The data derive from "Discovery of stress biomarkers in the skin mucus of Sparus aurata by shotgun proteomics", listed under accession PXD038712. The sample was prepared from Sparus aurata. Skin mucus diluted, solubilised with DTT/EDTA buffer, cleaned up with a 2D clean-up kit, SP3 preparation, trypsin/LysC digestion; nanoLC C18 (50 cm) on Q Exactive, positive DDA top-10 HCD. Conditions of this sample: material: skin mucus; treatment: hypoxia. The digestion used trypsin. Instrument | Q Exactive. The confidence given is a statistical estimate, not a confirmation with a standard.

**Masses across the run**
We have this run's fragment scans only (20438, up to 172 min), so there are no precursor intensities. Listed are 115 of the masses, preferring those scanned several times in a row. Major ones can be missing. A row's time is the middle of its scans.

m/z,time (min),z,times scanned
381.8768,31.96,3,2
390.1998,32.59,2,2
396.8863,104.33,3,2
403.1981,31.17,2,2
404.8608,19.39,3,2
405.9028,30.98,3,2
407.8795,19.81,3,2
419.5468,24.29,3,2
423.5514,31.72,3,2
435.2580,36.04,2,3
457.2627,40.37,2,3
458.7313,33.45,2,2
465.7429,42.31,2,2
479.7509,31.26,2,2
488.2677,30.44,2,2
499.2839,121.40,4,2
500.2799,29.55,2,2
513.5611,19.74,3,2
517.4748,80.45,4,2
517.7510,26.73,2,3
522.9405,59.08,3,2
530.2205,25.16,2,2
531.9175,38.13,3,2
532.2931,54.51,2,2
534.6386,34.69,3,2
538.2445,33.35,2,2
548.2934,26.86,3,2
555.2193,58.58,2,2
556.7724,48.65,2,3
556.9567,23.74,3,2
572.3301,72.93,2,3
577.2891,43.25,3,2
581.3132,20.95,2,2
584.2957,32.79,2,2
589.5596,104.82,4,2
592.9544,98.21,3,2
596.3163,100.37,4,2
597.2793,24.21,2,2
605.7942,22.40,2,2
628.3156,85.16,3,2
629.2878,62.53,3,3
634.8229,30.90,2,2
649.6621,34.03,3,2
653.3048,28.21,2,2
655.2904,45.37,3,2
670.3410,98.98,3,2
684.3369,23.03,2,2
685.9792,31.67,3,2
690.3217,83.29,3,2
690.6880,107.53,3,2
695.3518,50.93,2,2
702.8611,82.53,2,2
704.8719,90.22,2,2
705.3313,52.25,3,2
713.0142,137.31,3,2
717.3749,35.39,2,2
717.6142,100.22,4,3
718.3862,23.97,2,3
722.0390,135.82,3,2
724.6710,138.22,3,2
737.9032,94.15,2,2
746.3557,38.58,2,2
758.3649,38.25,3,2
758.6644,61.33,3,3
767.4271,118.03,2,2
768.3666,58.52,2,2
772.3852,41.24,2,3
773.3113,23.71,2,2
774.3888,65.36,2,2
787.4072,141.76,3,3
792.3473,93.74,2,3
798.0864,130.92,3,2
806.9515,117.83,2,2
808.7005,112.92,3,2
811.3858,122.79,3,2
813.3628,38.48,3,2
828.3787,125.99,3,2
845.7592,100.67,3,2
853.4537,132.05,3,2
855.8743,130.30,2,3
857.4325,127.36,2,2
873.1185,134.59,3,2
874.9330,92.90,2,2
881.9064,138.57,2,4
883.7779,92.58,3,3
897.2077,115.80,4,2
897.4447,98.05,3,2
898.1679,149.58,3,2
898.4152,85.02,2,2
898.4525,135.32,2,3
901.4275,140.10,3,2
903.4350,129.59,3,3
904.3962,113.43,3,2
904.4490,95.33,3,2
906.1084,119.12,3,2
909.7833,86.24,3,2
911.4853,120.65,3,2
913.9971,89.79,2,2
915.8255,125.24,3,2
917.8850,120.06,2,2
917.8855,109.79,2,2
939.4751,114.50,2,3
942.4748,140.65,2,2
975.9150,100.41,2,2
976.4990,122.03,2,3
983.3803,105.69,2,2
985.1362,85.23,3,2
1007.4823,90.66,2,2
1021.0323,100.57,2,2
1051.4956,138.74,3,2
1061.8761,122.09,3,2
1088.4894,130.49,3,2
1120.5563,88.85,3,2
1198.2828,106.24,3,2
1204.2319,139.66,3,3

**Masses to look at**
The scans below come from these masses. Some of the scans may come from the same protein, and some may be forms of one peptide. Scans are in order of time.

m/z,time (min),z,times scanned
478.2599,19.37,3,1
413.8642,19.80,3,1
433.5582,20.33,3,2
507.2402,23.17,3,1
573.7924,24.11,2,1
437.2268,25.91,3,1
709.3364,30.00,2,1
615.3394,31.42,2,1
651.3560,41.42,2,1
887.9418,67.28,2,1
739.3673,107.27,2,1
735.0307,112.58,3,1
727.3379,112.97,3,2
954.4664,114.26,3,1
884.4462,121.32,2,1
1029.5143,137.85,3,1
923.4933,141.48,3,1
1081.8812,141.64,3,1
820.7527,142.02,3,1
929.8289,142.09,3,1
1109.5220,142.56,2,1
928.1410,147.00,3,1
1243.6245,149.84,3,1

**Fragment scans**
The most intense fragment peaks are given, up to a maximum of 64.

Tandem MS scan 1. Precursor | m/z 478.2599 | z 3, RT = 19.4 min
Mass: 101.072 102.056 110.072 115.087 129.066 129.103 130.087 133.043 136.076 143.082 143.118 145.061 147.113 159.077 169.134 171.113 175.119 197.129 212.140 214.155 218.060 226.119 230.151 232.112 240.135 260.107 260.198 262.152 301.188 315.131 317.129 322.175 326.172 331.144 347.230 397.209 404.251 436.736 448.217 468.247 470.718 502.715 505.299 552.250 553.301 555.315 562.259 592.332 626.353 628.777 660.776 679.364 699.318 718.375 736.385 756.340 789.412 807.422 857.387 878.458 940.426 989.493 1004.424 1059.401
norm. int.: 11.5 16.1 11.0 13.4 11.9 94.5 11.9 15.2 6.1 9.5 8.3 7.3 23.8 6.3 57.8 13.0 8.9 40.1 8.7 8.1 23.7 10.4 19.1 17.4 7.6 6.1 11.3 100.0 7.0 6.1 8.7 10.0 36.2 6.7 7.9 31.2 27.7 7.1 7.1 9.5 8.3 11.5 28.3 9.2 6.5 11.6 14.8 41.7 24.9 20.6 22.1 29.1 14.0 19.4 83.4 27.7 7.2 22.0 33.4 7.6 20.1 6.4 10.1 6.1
Candidates, best first:
1. TKPVEAAGSSTGSIK | confident, 99%
Source protein: Cortactin (CTTN, A0A671XRS5)
Fragment matches: 102.06 is immonium E, 129.10 is y1-H2O, 130.09 is y1-NH3, 147.11 is y1, 212.14 is b2-H2O, 230.15 is b2, 260.20 is y2, 326.17 is PVE internal, 347.23 is y3, 397.21 is PVEA internal, 404.25 is y4, 468.25 is PVEAA internal, 505.30 is y5, 555.32 is b5, 592.33 is y6, 626.35 is b6, 679.36 is y7, 718.38 is y8-H2O, 736.39 is y8, 789.41 is y9-H2O, 807.42 is y9, 878.46 is y10, 989.49 is y11-H2O
Likely also present: IGC(+57.02)VM(+15.99)TGHNADSR [z=3] - 171.11 is b2, 175.12 is y1, 262.15 is y2, 331.14 is b3, 448.22 is y4, 562.26 is y5, 699.32 is y6, 756.34 is y7, 857.39 is y8, 1004.42 is y9

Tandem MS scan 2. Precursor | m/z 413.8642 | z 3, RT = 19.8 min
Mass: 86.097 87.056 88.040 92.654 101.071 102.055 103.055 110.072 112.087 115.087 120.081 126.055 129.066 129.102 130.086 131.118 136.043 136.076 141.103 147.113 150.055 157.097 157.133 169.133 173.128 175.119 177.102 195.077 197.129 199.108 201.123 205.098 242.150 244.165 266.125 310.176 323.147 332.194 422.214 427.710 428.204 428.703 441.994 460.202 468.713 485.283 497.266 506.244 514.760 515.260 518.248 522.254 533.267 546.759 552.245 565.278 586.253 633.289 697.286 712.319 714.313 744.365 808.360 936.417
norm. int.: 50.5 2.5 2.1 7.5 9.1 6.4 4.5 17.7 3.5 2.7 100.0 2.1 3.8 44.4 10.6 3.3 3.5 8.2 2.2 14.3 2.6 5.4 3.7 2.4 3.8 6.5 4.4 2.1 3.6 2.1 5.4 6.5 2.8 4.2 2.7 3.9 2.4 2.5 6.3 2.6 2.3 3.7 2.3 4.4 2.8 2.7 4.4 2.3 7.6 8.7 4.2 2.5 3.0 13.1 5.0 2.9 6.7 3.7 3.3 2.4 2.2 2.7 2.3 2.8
Candidates, best first:
1. FGVQQDRM(+15.99)DK | confident, 99%
Source protein: Cortactin (CTTN, A0A671XRS5)
Fragment matches: 88.04 is immonium D, 101.07 is immonium Q, 112.09 is immonium R-NH3, 120.08 is immonium F, 129.10 is y1-H2O, 130.09 is y1-NH3, 147.11 is y1, 177.10 is a2, 205.10 is b2, 460.20 is y7-NH3++, 468.71 is y7++, 514.76 is y9-CH4SO++, 515.26 is y9-CH4SO++ 13C, 518.25 is y8++, 546.76 is y9++, 565.28 is y4, 744.37 is y6-CH4SO, 808.36 is y6, 936.42 is y7

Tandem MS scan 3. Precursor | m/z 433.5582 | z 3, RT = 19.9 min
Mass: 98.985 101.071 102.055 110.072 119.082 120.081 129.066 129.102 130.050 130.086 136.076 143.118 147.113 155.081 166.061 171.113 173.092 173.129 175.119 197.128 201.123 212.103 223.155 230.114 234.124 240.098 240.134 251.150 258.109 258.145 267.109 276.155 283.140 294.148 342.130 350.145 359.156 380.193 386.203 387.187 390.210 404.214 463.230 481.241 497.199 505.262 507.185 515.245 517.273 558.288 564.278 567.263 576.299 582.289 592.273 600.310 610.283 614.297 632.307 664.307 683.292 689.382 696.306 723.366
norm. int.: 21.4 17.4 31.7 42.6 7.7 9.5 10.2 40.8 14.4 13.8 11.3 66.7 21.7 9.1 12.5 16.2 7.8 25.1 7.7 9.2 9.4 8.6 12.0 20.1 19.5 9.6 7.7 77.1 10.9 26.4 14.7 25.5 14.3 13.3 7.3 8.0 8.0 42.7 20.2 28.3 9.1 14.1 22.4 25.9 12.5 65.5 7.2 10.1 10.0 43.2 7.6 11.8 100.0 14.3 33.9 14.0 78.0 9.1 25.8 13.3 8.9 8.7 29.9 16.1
Candidates, best first:
1. LHETEIATQEK | confident, 99%
Source protein: Plectin b (LOC115567390, A0A671WSJ2)
Fragment matches: 101.07 is immonium Q, 102.06 is immonium E, 110.07 is immonium H, 129.10 is y1-H2O, 130.09 is y1-NH3, 147.11 is y1, 155.08 is AT-H2O internal, 173.09 is AT internal, 212.10 is TQ-H2O internal, 223.16 is a2, 230.11 is TQ internal, 240.10 is QE-H2O internal, 251.15 is b2, 258.11 is QE internal, 258.15 is y2-H2O, 267.11 is HE internal, 276.16 is y2, 359.16 is TQE internal, 380.19 is b3, 386.20 is y3-H2O, 387.19 is y3-NH3, 404.21 is y3, 463.23 is b4-H2O, 481.24 is b4, 497.20 is HETE internal, 505.26 is y4, 558.29 is y5-H2O, 576.30 is y5, 582.29 is a5, 592.27 is b5-H2O, 610.28 is b5, 689.38 is y6, 723.37 is b6

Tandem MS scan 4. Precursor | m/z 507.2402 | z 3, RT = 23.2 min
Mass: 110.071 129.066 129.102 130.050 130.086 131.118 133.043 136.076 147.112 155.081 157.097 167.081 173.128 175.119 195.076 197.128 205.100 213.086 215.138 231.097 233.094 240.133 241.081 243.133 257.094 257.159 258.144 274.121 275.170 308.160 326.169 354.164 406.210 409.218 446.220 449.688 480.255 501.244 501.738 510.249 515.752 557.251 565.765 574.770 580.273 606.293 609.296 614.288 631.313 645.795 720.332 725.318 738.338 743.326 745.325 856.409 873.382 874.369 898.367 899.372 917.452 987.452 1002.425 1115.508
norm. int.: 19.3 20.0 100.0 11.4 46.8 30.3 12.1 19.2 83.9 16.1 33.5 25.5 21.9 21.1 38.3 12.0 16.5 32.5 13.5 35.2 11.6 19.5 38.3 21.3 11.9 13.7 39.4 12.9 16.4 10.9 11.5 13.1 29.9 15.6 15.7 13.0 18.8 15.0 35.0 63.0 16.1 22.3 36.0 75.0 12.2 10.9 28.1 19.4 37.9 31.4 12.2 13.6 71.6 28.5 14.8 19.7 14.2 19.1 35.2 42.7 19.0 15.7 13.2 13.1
Candidates, best first:
1. EELEQREAEMQK | confident, 99%
Source protein: Eukaryotic translation initiation factor 3 subunit A (EIF3A, A0A671XTV4)
Fragment matches: 129.10 is y1-H2O, 130.09 is y1-NH3, 147.11 is y1, 231.10 is a2, 241.08 is b2-H2O, 257.16 is y2-H2O, 258.14 is y2-NH3, 275.17 is y2, 354.16 is b3-H2O, 406.21 is y3, 446.22 is y7++, 501.74 is y8-NH3++, 510.25 is y8++, 565.77 is y9-H2O++, 574.77 is y9++, 606.29 is y5, 631.31 is y10++

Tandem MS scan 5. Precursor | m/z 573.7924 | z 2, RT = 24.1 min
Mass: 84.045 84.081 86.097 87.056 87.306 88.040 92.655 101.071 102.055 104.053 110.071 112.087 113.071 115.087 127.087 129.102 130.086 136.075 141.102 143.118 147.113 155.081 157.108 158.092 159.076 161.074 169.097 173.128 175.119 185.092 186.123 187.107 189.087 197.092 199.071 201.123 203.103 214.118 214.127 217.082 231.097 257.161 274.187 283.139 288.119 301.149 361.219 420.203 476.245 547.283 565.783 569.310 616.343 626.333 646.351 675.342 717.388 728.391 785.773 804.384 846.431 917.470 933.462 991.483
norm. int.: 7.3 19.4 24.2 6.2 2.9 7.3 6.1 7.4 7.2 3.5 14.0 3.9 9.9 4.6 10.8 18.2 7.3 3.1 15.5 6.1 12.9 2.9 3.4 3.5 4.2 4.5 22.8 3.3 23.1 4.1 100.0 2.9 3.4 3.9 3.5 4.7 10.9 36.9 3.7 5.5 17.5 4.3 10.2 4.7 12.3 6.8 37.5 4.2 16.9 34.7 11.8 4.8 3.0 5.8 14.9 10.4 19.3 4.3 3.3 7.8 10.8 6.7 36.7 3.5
Candidates, best first:
1. NVSEAVAN(+0.98)SVR | confident, 99%
Source protein: Triosephosphate isomerase (TPI1, A0A671Y7U2)
Fragment matches: 84.05 is immonium E-H2O, 87.06 is a1, 102.06 is immonium E, 112.09 is immonium R-NH3, 157.11 is y1-H2O, 158.09 is y1-NH3, 169.10 is VS-H2O internal, 175.12 is y1, 186.12 is a2, 187.11 is VS internal, 189.09 is SE-CO internal, 197.09 is b2-NH3, 199.07 is SE-H2O internal, 214.12 is b2, 217.08 is SE internal, 257.16 is y2-NH3, 274.19 is y2, 283.14 is b3-H2O, 288.12 is SEA internal, 301.15 is b3, 361.22 is y3, 476.25 is y4, 547.28 is y5, 646.35 is y6, 717.39 is y7, 846.43 is y8, 933.46 is y9

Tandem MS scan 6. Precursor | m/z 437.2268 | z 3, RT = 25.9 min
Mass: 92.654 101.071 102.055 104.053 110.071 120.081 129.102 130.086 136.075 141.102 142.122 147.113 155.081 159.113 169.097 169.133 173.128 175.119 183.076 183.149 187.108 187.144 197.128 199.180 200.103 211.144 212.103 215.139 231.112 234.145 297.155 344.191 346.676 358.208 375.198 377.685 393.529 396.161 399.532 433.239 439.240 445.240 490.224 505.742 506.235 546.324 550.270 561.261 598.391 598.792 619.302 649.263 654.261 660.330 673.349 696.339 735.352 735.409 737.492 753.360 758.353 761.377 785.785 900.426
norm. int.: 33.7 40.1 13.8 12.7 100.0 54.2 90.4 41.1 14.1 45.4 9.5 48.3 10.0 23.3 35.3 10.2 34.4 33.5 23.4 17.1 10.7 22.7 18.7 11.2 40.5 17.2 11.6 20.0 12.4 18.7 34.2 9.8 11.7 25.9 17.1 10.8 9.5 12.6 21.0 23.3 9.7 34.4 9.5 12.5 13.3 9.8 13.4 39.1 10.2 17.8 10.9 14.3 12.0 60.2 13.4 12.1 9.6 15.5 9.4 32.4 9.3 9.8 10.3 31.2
Candidates, best first:
1. LPAQFGGGHSPNK | confident, 99%
Source protein: Osteoclast-stimulating factor 1 (CD2AP, A0A671TZT2)
Fragment matches: 101.07 is immonium Q, 110.07 is immonium H, 120.08 is immonium F, 129.10 is y1-H2O, 130.09 is y1-NH3, 147.11 is y1, 183.15 is a2, 211.14 is b2, 297.16 is PAQ internal, 358.21 is y3, 399.53 is y12+++, 445.24 is y4, 505.74 is y10-H2O++, 506.24 is y10-NH3++, 550.27 is y11++, 598.79 is y12++, 696.34 is y7, 735.35 is y8-H2O, 753.36 is y8, 900.43 is y9

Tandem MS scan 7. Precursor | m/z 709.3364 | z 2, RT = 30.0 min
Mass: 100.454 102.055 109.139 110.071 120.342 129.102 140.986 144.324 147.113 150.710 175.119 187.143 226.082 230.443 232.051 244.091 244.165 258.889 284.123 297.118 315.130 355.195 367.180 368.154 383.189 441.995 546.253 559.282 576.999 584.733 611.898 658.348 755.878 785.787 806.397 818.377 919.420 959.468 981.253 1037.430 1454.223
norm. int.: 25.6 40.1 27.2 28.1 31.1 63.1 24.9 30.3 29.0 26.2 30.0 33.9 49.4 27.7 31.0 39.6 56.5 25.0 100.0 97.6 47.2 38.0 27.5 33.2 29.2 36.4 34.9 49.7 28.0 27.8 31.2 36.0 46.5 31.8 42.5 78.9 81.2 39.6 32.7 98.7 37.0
Candidates, best first:
1. ENAALTC(+57.02)VSGGNPK | probable, 90%
Source protein: Ig-like domain-containing protein (nectin4a, A0A671U6F7)
Fragment matches: 102.06 is a1, 129.10 is y1-H2O, 147.11 is y1, 226.08 is b2-H2O, 244.09 is b2, 244.17 is y2, 297.12 is b3-H2O, 315.13 is b3, 368.15 is b4-H2O, 559.28 is y6, 658.35 is y7, 818.38 is y8, 919.42 is y9

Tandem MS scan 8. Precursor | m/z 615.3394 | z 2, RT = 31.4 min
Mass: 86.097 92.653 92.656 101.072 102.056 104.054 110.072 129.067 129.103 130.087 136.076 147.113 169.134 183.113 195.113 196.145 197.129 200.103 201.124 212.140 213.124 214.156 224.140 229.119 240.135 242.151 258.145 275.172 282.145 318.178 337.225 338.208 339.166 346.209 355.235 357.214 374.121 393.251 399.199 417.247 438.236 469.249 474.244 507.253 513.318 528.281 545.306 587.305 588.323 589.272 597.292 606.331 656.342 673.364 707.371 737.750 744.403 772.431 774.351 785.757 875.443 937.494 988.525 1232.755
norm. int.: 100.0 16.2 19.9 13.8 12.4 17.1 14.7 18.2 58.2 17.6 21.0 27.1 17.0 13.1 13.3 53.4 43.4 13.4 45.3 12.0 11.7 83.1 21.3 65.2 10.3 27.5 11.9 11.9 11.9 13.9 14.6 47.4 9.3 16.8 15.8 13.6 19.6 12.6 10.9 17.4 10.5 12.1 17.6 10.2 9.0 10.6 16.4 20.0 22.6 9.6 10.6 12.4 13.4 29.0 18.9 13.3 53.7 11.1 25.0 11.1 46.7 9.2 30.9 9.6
Candidates, best first:
1. QILMAQQAAQK | confident, 99%
Source protein: Plectin b (LOC115567390, A0A671WSJ2)
Fragment matches: 86.10 is immonium L/I, 101.07 is a1, 104.05 is immonium M, 129.10 is y1-H2O, 130.09 is y1-NH3, 147.11 is y1, 200.10 is AQ internal, 214.16 is a2, 224.14 is b2-H2O, 242.15 is b2, 258.15 is y2-NH3, 275.17 is y2, 337.23 is b3-H2O, 338.21 is b3-NH3, 346.21 is y3, 355.24 is b3, 399.20 is AQQA internal, 417.25 is y4, 469.25 is b4-NH3, 528.28 is y5-NH3, 545.31 is y5, 606.33 is precursor-H2O++, 656.34 is y6-NH3, 673.36 is y6, 744.40 is y7, 875.44 is y8, 937.49 is b9-H2O, 988.53 is y9

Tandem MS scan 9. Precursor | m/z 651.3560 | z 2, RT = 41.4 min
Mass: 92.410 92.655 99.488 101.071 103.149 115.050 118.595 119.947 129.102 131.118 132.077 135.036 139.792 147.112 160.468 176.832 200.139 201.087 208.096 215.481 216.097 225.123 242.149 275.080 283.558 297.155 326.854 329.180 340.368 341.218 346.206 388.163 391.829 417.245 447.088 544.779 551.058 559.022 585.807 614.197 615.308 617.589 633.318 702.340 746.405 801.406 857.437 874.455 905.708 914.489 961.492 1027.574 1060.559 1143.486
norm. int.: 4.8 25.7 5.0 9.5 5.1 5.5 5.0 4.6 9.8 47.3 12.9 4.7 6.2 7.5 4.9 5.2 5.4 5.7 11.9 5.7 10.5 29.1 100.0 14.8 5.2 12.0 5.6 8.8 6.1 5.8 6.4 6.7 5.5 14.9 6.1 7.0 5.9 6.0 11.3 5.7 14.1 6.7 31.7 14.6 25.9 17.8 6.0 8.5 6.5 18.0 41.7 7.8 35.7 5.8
Candidates, best first:
1. LQVSQLSEAQAK | confident, 99%
Source protein: Plectin b (LOC115567390, A0A671WSJ2)
Fragment matches: 101.07 is immonium Q, 129.10 is y1-H2O, 147.11 is y1, 200.14 is y2-H2O, 201.09 is EA internal, 216.10 is SQ internal, 225.12 is b2-NH3, 242.15 is b2, 329.18 is y3-NH3, 341.22 is b3, 346.21 is y3, 417.25 is y4, 585.81 is y11-H2O++, 615.31 is y6-H2O, 633.32 is y6, 746.41 is y7, 857.44 is y8-NH3, 874.46 is y8, 961.49 is y9, 1060.56 is y10

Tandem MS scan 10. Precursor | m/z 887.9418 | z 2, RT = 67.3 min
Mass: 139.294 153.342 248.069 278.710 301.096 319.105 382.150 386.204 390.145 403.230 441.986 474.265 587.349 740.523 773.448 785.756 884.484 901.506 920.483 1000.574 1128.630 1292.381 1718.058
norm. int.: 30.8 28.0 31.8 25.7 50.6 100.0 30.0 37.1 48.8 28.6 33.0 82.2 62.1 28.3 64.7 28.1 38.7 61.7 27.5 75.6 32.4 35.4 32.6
Candidates, best first:
1. C(+57.02)SAAEQQVQSVLAQQK | confident, 99%
Source protein: Plectin b (LOC115567390, A0A671WSJ2)
Fragment matches: 248.07 is b2, 301.10 is b3-H2O, 319.11 is b3, 386.20 is y3-NH3, 390.15 is b4, 403.23 is y3, 474.27 is y4, 587.35 is y5, 773.45 is y7, 884.48 is y8-NH3, 901.51 is y8, 1000.57 is y9, 1128.63 is y10

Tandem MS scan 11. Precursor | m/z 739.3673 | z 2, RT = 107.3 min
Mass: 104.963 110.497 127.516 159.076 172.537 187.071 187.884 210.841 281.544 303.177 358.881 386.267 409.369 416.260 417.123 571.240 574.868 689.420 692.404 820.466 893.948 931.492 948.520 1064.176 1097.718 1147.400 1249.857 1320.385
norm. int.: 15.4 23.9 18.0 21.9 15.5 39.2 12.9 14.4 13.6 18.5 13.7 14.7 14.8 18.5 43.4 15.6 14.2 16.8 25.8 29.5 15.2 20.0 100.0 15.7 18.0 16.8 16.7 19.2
Candidates, best first:
1. DADDIQQYLLQR | confident, 99%
Source protein: Aminopeptidase (NPEPPS, A0A671TTU8)
Fragment matches: 159.08 is a2, 187.07 is b2, 303.18 is y2, 416.26 is y3, 417.12 is b4, 692.40 is y5, 820.47 is y6, 931.49 is y7-NH3, 948.52 is y7

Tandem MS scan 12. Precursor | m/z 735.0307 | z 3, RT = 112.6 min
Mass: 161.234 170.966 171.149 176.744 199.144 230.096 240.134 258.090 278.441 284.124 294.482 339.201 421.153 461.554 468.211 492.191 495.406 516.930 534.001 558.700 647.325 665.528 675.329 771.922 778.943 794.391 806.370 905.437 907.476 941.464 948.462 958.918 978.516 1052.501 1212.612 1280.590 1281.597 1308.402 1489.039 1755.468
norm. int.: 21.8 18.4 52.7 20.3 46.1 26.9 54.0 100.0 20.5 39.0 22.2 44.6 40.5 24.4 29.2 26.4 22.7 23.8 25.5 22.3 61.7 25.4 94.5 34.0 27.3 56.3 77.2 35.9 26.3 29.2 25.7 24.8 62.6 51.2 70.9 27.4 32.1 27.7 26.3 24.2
Candidates, best first:
1. VVVSAPSPDAPMFVMGVNEEK | probable, 90%
Source protein: Glyceraldehyde-3-phosphate dehydrogenase (GAPDHS, A0A671WFH9)
Fragment matches: 171.15 is a2, 199.14 is b2, 284.12 is PDA internal, 468.21 is PSPDA internal, 675.33 is y6, 806.37 is y7, 905.44 is y8, 1052.50 is y9, 1280.59 is y11, 1281.60 is y11 13C

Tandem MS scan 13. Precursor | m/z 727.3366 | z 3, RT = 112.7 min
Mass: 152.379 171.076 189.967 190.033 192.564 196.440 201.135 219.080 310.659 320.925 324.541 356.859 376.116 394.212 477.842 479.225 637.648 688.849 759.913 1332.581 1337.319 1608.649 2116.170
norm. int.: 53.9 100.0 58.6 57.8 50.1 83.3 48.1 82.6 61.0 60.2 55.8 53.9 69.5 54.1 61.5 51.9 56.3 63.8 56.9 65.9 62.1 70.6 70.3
Candidates, best first:
1. DMELWELQEEERISNMK | possible, 60%
Source protein: Eukaryotic translation initiation factor 3 subunit A (EIF3A, A0A671XTV4), if the peptide is right
Fragment matches: 219.08 is a2, 376.12 is b3, 479.23 is y4, 688.85 is y11++

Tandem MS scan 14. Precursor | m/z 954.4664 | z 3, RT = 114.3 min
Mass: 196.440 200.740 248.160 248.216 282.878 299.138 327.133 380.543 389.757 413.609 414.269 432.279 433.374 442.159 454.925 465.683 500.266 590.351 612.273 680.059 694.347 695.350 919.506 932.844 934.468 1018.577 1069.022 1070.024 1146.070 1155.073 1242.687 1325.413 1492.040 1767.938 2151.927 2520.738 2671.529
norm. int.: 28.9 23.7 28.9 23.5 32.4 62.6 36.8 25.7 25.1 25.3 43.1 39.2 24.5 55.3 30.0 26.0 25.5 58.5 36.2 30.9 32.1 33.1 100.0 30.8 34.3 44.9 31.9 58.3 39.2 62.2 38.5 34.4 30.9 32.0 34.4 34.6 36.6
Candidates, best first:
1. YYDLGLPYRDQTDDQVTIDSALATK | probable, 90%
Source protein: isocitrate dehydrogenase (NADP(+)) (IDH2, A0A671WT70)
Fragment matches: 248.16 is y2, 299.14 is a2, 327.13 is b2, 414.27 is y4-H2O, 432.28 is y4, 442.16 is b3, 590.35 is y6, 612.27 is b5, 919.51 is y9, 1018.58 is y10, 1069.02 is y19++

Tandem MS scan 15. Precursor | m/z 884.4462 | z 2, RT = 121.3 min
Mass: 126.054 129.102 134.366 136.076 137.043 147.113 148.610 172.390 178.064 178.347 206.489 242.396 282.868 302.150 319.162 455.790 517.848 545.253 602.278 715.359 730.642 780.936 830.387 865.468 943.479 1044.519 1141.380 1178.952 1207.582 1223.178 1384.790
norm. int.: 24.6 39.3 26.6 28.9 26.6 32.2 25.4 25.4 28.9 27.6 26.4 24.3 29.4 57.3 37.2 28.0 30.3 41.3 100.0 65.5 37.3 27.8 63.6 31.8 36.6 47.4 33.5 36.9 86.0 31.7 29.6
Candidates, best first:
1. ATFAGLYTLDIGPEGDK | confident, 99%
Source protein: Glutathione synthetase (GSS, A0A671UDV2)
Fragment matches: 129.10 is y1-H2O, 136.08 is immonium Y, 147.11 is y1, 302.15 is b3-H2O, 319.16 is y3, 545.25 is y5, 602.28 is y6, 715.36 is y7, 830.39 is y8, 943.48 is y9, 1044.52 is y10, 1207.58 is y11

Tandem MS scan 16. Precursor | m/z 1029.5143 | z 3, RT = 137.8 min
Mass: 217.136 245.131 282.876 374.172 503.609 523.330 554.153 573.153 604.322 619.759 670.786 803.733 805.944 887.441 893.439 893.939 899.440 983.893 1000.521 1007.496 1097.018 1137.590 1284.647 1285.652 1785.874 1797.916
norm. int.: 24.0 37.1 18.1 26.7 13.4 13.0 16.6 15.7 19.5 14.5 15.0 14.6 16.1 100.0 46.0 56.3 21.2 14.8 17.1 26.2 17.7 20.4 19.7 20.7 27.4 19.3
Candidates, best first:
1. MLEAQTATGGIIDPEFQFHLPADVAMQR | probable, 90%
Source protein: Plectin b (LOC115567390, A0A671WSJ2)
Fragment matches: 217.14 is a2, 245.13 is b2, 374.17 is b3, 604.32 is y5, 887.44 is y8, 893.44 is y15++, 893.94 is y15++ 13C, 1000.52 is y9, 1007.50 is y17++, 1137.59 is y10, 1284.65 is y11, 1285.65 is y11 13C, 1785.87 is y15

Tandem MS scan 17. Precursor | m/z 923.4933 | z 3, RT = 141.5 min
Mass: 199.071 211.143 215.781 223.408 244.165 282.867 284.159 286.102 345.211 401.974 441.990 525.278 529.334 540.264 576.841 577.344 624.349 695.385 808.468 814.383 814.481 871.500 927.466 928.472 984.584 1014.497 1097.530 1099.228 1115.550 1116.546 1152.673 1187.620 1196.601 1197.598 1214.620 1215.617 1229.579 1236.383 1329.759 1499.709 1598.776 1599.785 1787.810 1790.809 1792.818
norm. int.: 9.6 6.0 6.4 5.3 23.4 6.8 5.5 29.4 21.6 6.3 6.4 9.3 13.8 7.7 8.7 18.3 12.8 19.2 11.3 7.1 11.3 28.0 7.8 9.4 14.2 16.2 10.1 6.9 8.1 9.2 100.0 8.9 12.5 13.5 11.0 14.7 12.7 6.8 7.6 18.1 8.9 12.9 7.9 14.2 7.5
Candidates, best first:
1. SSQLFNHLSTVSESVPALGWVAITPK | probable, 90%
Source protein: Adenylyl cyclase-associated protein (CAP1, A0A671U7N5)
Fragment matches: 244.17 is y2, 284.16 is SVP internal, 286.10 is b3-NH3, 345.21 is y3, 525.28 is PALGW internal, 529.33 is y5, 576.84 is y11++, 624.35 is PALGWV internal, 814.38 is b7, 814.48 is y7, 871.50 is y8, 927.47 is b8, 984.58 is y9, 1014.50 is b9, 1097.53 is b10-H2O, 1115.55 is b10, 1116.55 is b10 13C, 1152.67 is y11, 1196.60 is b11-H2O, 1197.60 is b11-H2O 13C, 1214.62 is b11, 1215.62 is b11 13C, 1499.71 is b14-H2O, 1598.78 is b15-H2O, 1599.79 is b15-H2O 13C

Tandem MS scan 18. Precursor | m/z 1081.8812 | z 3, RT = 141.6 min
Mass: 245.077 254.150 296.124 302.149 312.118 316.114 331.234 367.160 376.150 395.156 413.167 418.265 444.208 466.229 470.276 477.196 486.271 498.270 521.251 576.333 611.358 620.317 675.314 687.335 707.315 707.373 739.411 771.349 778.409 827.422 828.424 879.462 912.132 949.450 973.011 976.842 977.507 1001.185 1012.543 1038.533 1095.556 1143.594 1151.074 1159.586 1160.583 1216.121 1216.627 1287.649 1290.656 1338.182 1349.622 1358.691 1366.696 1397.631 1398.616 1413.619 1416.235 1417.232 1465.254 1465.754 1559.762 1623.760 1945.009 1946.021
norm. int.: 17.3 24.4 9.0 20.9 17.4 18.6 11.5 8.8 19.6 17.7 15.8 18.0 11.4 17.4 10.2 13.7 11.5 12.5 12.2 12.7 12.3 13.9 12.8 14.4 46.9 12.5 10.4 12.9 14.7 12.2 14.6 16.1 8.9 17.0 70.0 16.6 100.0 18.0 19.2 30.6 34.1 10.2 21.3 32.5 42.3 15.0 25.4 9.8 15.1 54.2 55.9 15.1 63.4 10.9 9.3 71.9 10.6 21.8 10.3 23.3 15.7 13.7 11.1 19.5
Candidates, best first:
1. EDAPVGPFLQNMPSEQIRNQLTAMSASLAK | confident, 99%
Source protein: Eukaryotic translation initiation factor 3 subunit A (EIF3A, A0A671XTV4)
Fragment matches: 245.08 is b2, 254.15 is PVG internal, 302.15 is GPF internal, 316.11 is b3, 331.23 is y3, 395.16 is b4-H2O, 413.17 is b4, 418.27 is y4, 486.27 is PFLQ internal, 498.27 is PVGPF internal, 576.33 is y6, 611.36 is PVGPFL internal, 707.37 is y7, 778.41 is y8, 879.46 is y9, 973.01 is y18++, 976.84 is y27+++, 1038.53 is y19++, 1095.56 is y20++, 1151.07 is y21-NH3++, 1159.59 is y21++, 1216.12 is y22++, 1216.63 is y12-H2O, 1338.18 is y24++, 1366.70 is y25++, 1416.24 is y26++, 1945.01 is y18, 1946.02 is y18 13C

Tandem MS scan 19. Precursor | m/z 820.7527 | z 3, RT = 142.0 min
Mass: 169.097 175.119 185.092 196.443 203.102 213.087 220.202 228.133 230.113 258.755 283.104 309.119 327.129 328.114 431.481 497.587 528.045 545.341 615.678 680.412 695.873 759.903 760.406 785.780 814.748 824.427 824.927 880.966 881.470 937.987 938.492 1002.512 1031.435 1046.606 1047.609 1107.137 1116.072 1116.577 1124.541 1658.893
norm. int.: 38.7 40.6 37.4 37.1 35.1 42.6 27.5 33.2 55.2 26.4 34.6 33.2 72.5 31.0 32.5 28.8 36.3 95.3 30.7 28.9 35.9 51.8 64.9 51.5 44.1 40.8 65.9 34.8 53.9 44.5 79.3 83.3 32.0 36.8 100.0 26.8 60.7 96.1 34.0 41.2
Candidates, best first:
1. QTNLENLEQAFGVAERDLGVTR | probable, 90%
Source protein: Plectin b (LOC115567390, A0A671WSJ2)
Fragment matches: 175.12 is y1, 213.09 is b2-NH3, 228.13 is GVA internal, 230.11 is b2, 327.13 is b3-NH3, 545.34 is y5, 695.87 is y13++, 759.90 is y14++, 760.41 is y14++ 13C, 814.75 is precursor-H2O+++, 824.43 is y15++, 824.93 is y15++ 13C, 880.97 is y16++, 881.47 is y16++ 13C, 937.99 is y17++, 938.49 is y17++ 13C, 1002.51 is y18++, 1116.07 is y20++, 1116.58 is y20++ 13C

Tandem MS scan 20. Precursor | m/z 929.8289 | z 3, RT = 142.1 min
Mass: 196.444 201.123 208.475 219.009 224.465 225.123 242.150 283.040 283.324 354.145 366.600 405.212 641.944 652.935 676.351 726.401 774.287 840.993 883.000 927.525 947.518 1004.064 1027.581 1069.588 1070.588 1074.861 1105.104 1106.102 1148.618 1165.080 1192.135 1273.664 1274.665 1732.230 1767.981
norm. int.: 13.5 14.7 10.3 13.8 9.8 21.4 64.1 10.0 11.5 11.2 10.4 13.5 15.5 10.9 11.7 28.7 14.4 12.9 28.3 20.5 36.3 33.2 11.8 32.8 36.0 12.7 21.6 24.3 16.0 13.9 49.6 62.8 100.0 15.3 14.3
Candidates, best first:
1. IQYSSAMLESLLPGVRDLSLQPVDR | probable, 90%
Source protein: Aminopeptidase (NPEPPS, A0A671TTU8)
Fragment matches: 201.12 is SL internal, 225.12 is b2-NH3, 242.15 is b2, 405.21 is b3, 726.40 is y13++, 883.00 is y16++, 927.53 is y8, 947.52 is y17++, 1004.06 is y18++, 1069.59 is y19++, 1105.10 is y20++, 1148.62 is y21++, 1192.14 is y22++, 1273.66 is y23++

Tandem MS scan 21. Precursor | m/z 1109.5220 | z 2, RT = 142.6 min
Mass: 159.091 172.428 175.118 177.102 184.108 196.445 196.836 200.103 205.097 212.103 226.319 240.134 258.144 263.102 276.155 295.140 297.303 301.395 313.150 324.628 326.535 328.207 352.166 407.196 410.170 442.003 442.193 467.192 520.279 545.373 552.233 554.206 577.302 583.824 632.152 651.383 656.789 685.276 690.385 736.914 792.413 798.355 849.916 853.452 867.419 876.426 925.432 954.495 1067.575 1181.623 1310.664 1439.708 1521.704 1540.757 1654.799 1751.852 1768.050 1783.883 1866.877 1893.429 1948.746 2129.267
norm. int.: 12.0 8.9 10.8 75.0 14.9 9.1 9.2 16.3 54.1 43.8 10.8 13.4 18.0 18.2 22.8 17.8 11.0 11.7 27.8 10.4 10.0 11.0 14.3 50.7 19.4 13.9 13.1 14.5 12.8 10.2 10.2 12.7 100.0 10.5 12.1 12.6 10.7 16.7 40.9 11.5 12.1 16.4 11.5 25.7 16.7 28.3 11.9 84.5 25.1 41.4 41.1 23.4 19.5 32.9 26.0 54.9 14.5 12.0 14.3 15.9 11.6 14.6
Candidates, best first:
1. GFFDPNTEENLTYLGLMEK | confident, 99%
Source protein: Plectin b (LOC115567390, A0A671WSJ2)
Fragment matches: 177.10 is a2, 184.11 is PN-CO internal, 205.10 is b2, 212.10 is PN internal, 258.14 is y2-H2O, 263.10 is FD internal, 276.16 is y2, 295.14 is PNT-H2O internal, 313.15 is PNT internal, 352.17 is b3, 407.20 is y3, 410.17 is FFD internal, 442.19 is PNTE internal, 467.19 is b4, 520.28 is y4, 577.30 is y5, 685.28 is PNTEEN internal, 690.39 is y6, 853.45 is y7, 867.42 is y15-H2O++, 876.43 is y15++, 925.43 is y16-NH3++, 954.50 is y8, 1067.58 is y9, 1181.62 is y10, 1310.66 is y11, 1439.71 is y12, 1540.76 is y13, 1654.80 is y14, 1751.85 is y15, 1866.88 is y16

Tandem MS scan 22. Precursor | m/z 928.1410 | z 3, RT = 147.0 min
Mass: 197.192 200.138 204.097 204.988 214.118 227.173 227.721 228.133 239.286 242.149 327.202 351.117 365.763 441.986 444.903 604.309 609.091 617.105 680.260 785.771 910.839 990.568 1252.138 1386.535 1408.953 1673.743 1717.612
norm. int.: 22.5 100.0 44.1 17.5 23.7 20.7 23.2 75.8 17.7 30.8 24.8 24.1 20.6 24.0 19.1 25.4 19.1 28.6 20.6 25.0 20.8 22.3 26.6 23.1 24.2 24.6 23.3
Candidates, best first:
1. NIVNYQGEMLLQGVHDDVEVVLLQG | possible, 60%
Source protein: Costars family protein ABRACL (ABRACL, A0A671VU70), if the peptide is right
Fragment matches: 200.14 is a2, 204.10 is y2, 228.13 is b2, 327.20 is b3, 604.31 is b5

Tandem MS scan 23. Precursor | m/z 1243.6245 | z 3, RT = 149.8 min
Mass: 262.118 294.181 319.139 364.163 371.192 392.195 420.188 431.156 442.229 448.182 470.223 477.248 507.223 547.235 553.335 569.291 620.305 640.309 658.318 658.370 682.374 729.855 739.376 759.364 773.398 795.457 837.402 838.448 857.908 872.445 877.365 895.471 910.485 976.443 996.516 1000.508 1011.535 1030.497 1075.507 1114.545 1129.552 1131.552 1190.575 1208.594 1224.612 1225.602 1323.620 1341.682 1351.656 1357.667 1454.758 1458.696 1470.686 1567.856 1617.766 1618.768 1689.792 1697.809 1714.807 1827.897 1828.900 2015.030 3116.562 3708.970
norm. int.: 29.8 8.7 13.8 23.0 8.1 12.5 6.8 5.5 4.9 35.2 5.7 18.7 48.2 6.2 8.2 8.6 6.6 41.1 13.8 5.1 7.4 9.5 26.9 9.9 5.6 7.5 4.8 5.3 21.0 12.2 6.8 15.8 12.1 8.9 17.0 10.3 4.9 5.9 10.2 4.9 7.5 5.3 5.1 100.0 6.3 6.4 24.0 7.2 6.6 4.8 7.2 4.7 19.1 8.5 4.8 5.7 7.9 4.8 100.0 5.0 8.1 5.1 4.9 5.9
Candidates, best first:
1. NFGEPLTLQELDTSSGVLLPFFDPDTGVVYLC(+57.02)GK | confident, 99%
Source protein: Coronin (coro1a, A0A671Y936)
Fragment matches: 262.12 is b2, 319.14 is b3, 364.16 is y3, 371.19 is LQE internal, 392.20 is PFF internal, 420.19 is a4, 431.16 is b4-NH3, 448.18 is b4, 470.22 is PDTGV internal, 477.25 is y4, 507.22 is PFFD internal, 553.34 is PLTLQ internal, 569.29 is PDTGVV internal, 640.31 is y5, 658.32 is b6, 682.37 is PLTLQE internal, 739.38 is y6, 759.36 is b7, 838.45 is y7, 857.91 is y15++, 872.45 is b8, 895.47 is y8, 996.52 is y9, 1000.51 is b9, 1129.55 is b10, 1190.58 is y11-H2O, 1208.59 is y11, 1224.61 is b11-H2O, 1225.60 is b11-NH3, 1323.62 is y12, 1357.67 is b12, 1458.70 is b13, 1470.69 is y13, 1617.77 is y14, 1618.77 is y14 13C, 1689.79 is b16, 1714.81 is y15, 1827.90 is y16, 1828.90 is y16 13C, 2015.03 is b19

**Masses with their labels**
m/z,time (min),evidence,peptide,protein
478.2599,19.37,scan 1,TKPVEAAGSSTGSIK,CTTN
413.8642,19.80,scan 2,FGVQQDRM(+15.99)DK,CTTN
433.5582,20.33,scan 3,LHETEIATQEK,Plectin b (A0A671WSJ2)
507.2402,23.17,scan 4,EELEQREAEMQK,EIF3A
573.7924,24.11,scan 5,NVSEAVAN(+0.98)SVR,TPI1
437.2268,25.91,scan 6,LPAQFGGGHSPNK,CD2AP
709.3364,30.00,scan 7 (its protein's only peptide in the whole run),ENAALTC(+57.02)VSGGNPK,nectin4a (rests on one peptide)
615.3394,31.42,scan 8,QILMAQQAAQK,Plectin b (A0A671WSJ2)
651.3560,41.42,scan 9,LQVSQLSEAQAK,Plectin b (A0A671WSJ2)
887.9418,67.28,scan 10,C(+57.02)SAAEQQVQSVLAQQK,Plectin b (A0A671WSJ2)
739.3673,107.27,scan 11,DADDIQQYLLQR,NPEPPS
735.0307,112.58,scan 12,VVVSAPSPDAPMFVMGVNEEK,GAPDHS
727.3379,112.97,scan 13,DMELWELQEEERISNMK (uncertain),"EIF3A, if the peptide is right"
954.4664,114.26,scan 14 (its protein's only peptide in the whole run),YYDLGLPYRDQTDDQVTIDSALATK,IDH2 (rests on one peptide)
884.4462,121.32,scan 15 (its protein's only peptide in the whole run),ATFAGLYTLDIGPEGDK,GSS (rests on one peptide)
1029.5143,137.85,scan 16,MLEAQTATGGIIDPEFQFHLPADVAMQR,Plectin b (A0A671WSJ2)
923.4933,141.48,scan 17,SSQLFNHLSTVSESVPALGWVAITPK,CAP1
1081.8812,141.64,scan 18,EDAPVGPFLQNMPSEQIRNQLTAMSASLAK,EIF3A
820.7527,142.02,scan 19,QTNLENLEQAFGVAERDLGVTR,Plectin b (A0A671WSJ2)
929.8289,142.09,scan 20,IQYSSAMLESLLPGVRDLSLQPVDR,NPEPPS
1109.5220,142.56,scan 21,GFFDPNTEENLTYLGLMEK,Plectin b (A0A671WSJ2)
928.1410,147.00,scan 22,NIVNYQGEMLLQGVHDDVEVVLLQG (uncertain),"ABRACL, if the peptide is right"
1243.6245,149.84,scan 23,NFGEPLTLQELDTSSGVLLPFFDPDTGVVYLC(+57.02)GK,coro1a

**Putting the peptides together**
- Scans 1 and 2: 2 peptides of Cortactin (CTTN, A0A671XRS5). These scans cover residues 99-108 and 348-362 of its 528 residues.
- Scans 3, 8, 9, 10, 16, 19 and 21: 7 peptides of Plectin b (LOC115567390, A0A671WSJ2). These scans cover residues 266-287, 2089-2115, 2432-2443, 2462-2472, 3841-3868 and 4126-4144 of its 4581 residues.
- Scans 4 and 18: 2 peptides of Eukaryotic translation initiation factor 3 subunit A (EIF3A, A0A671XTV4). These scans cover residues 503-532 and 592-603 of its 1231 residues. Scan 13 may belong here too.
- Scans 11 and 20: 2 peptides of Aminopeptidase (NPEPPS, A0A671TTU8). These scans cover residues 613-637 and 923-934 of its 939 residues.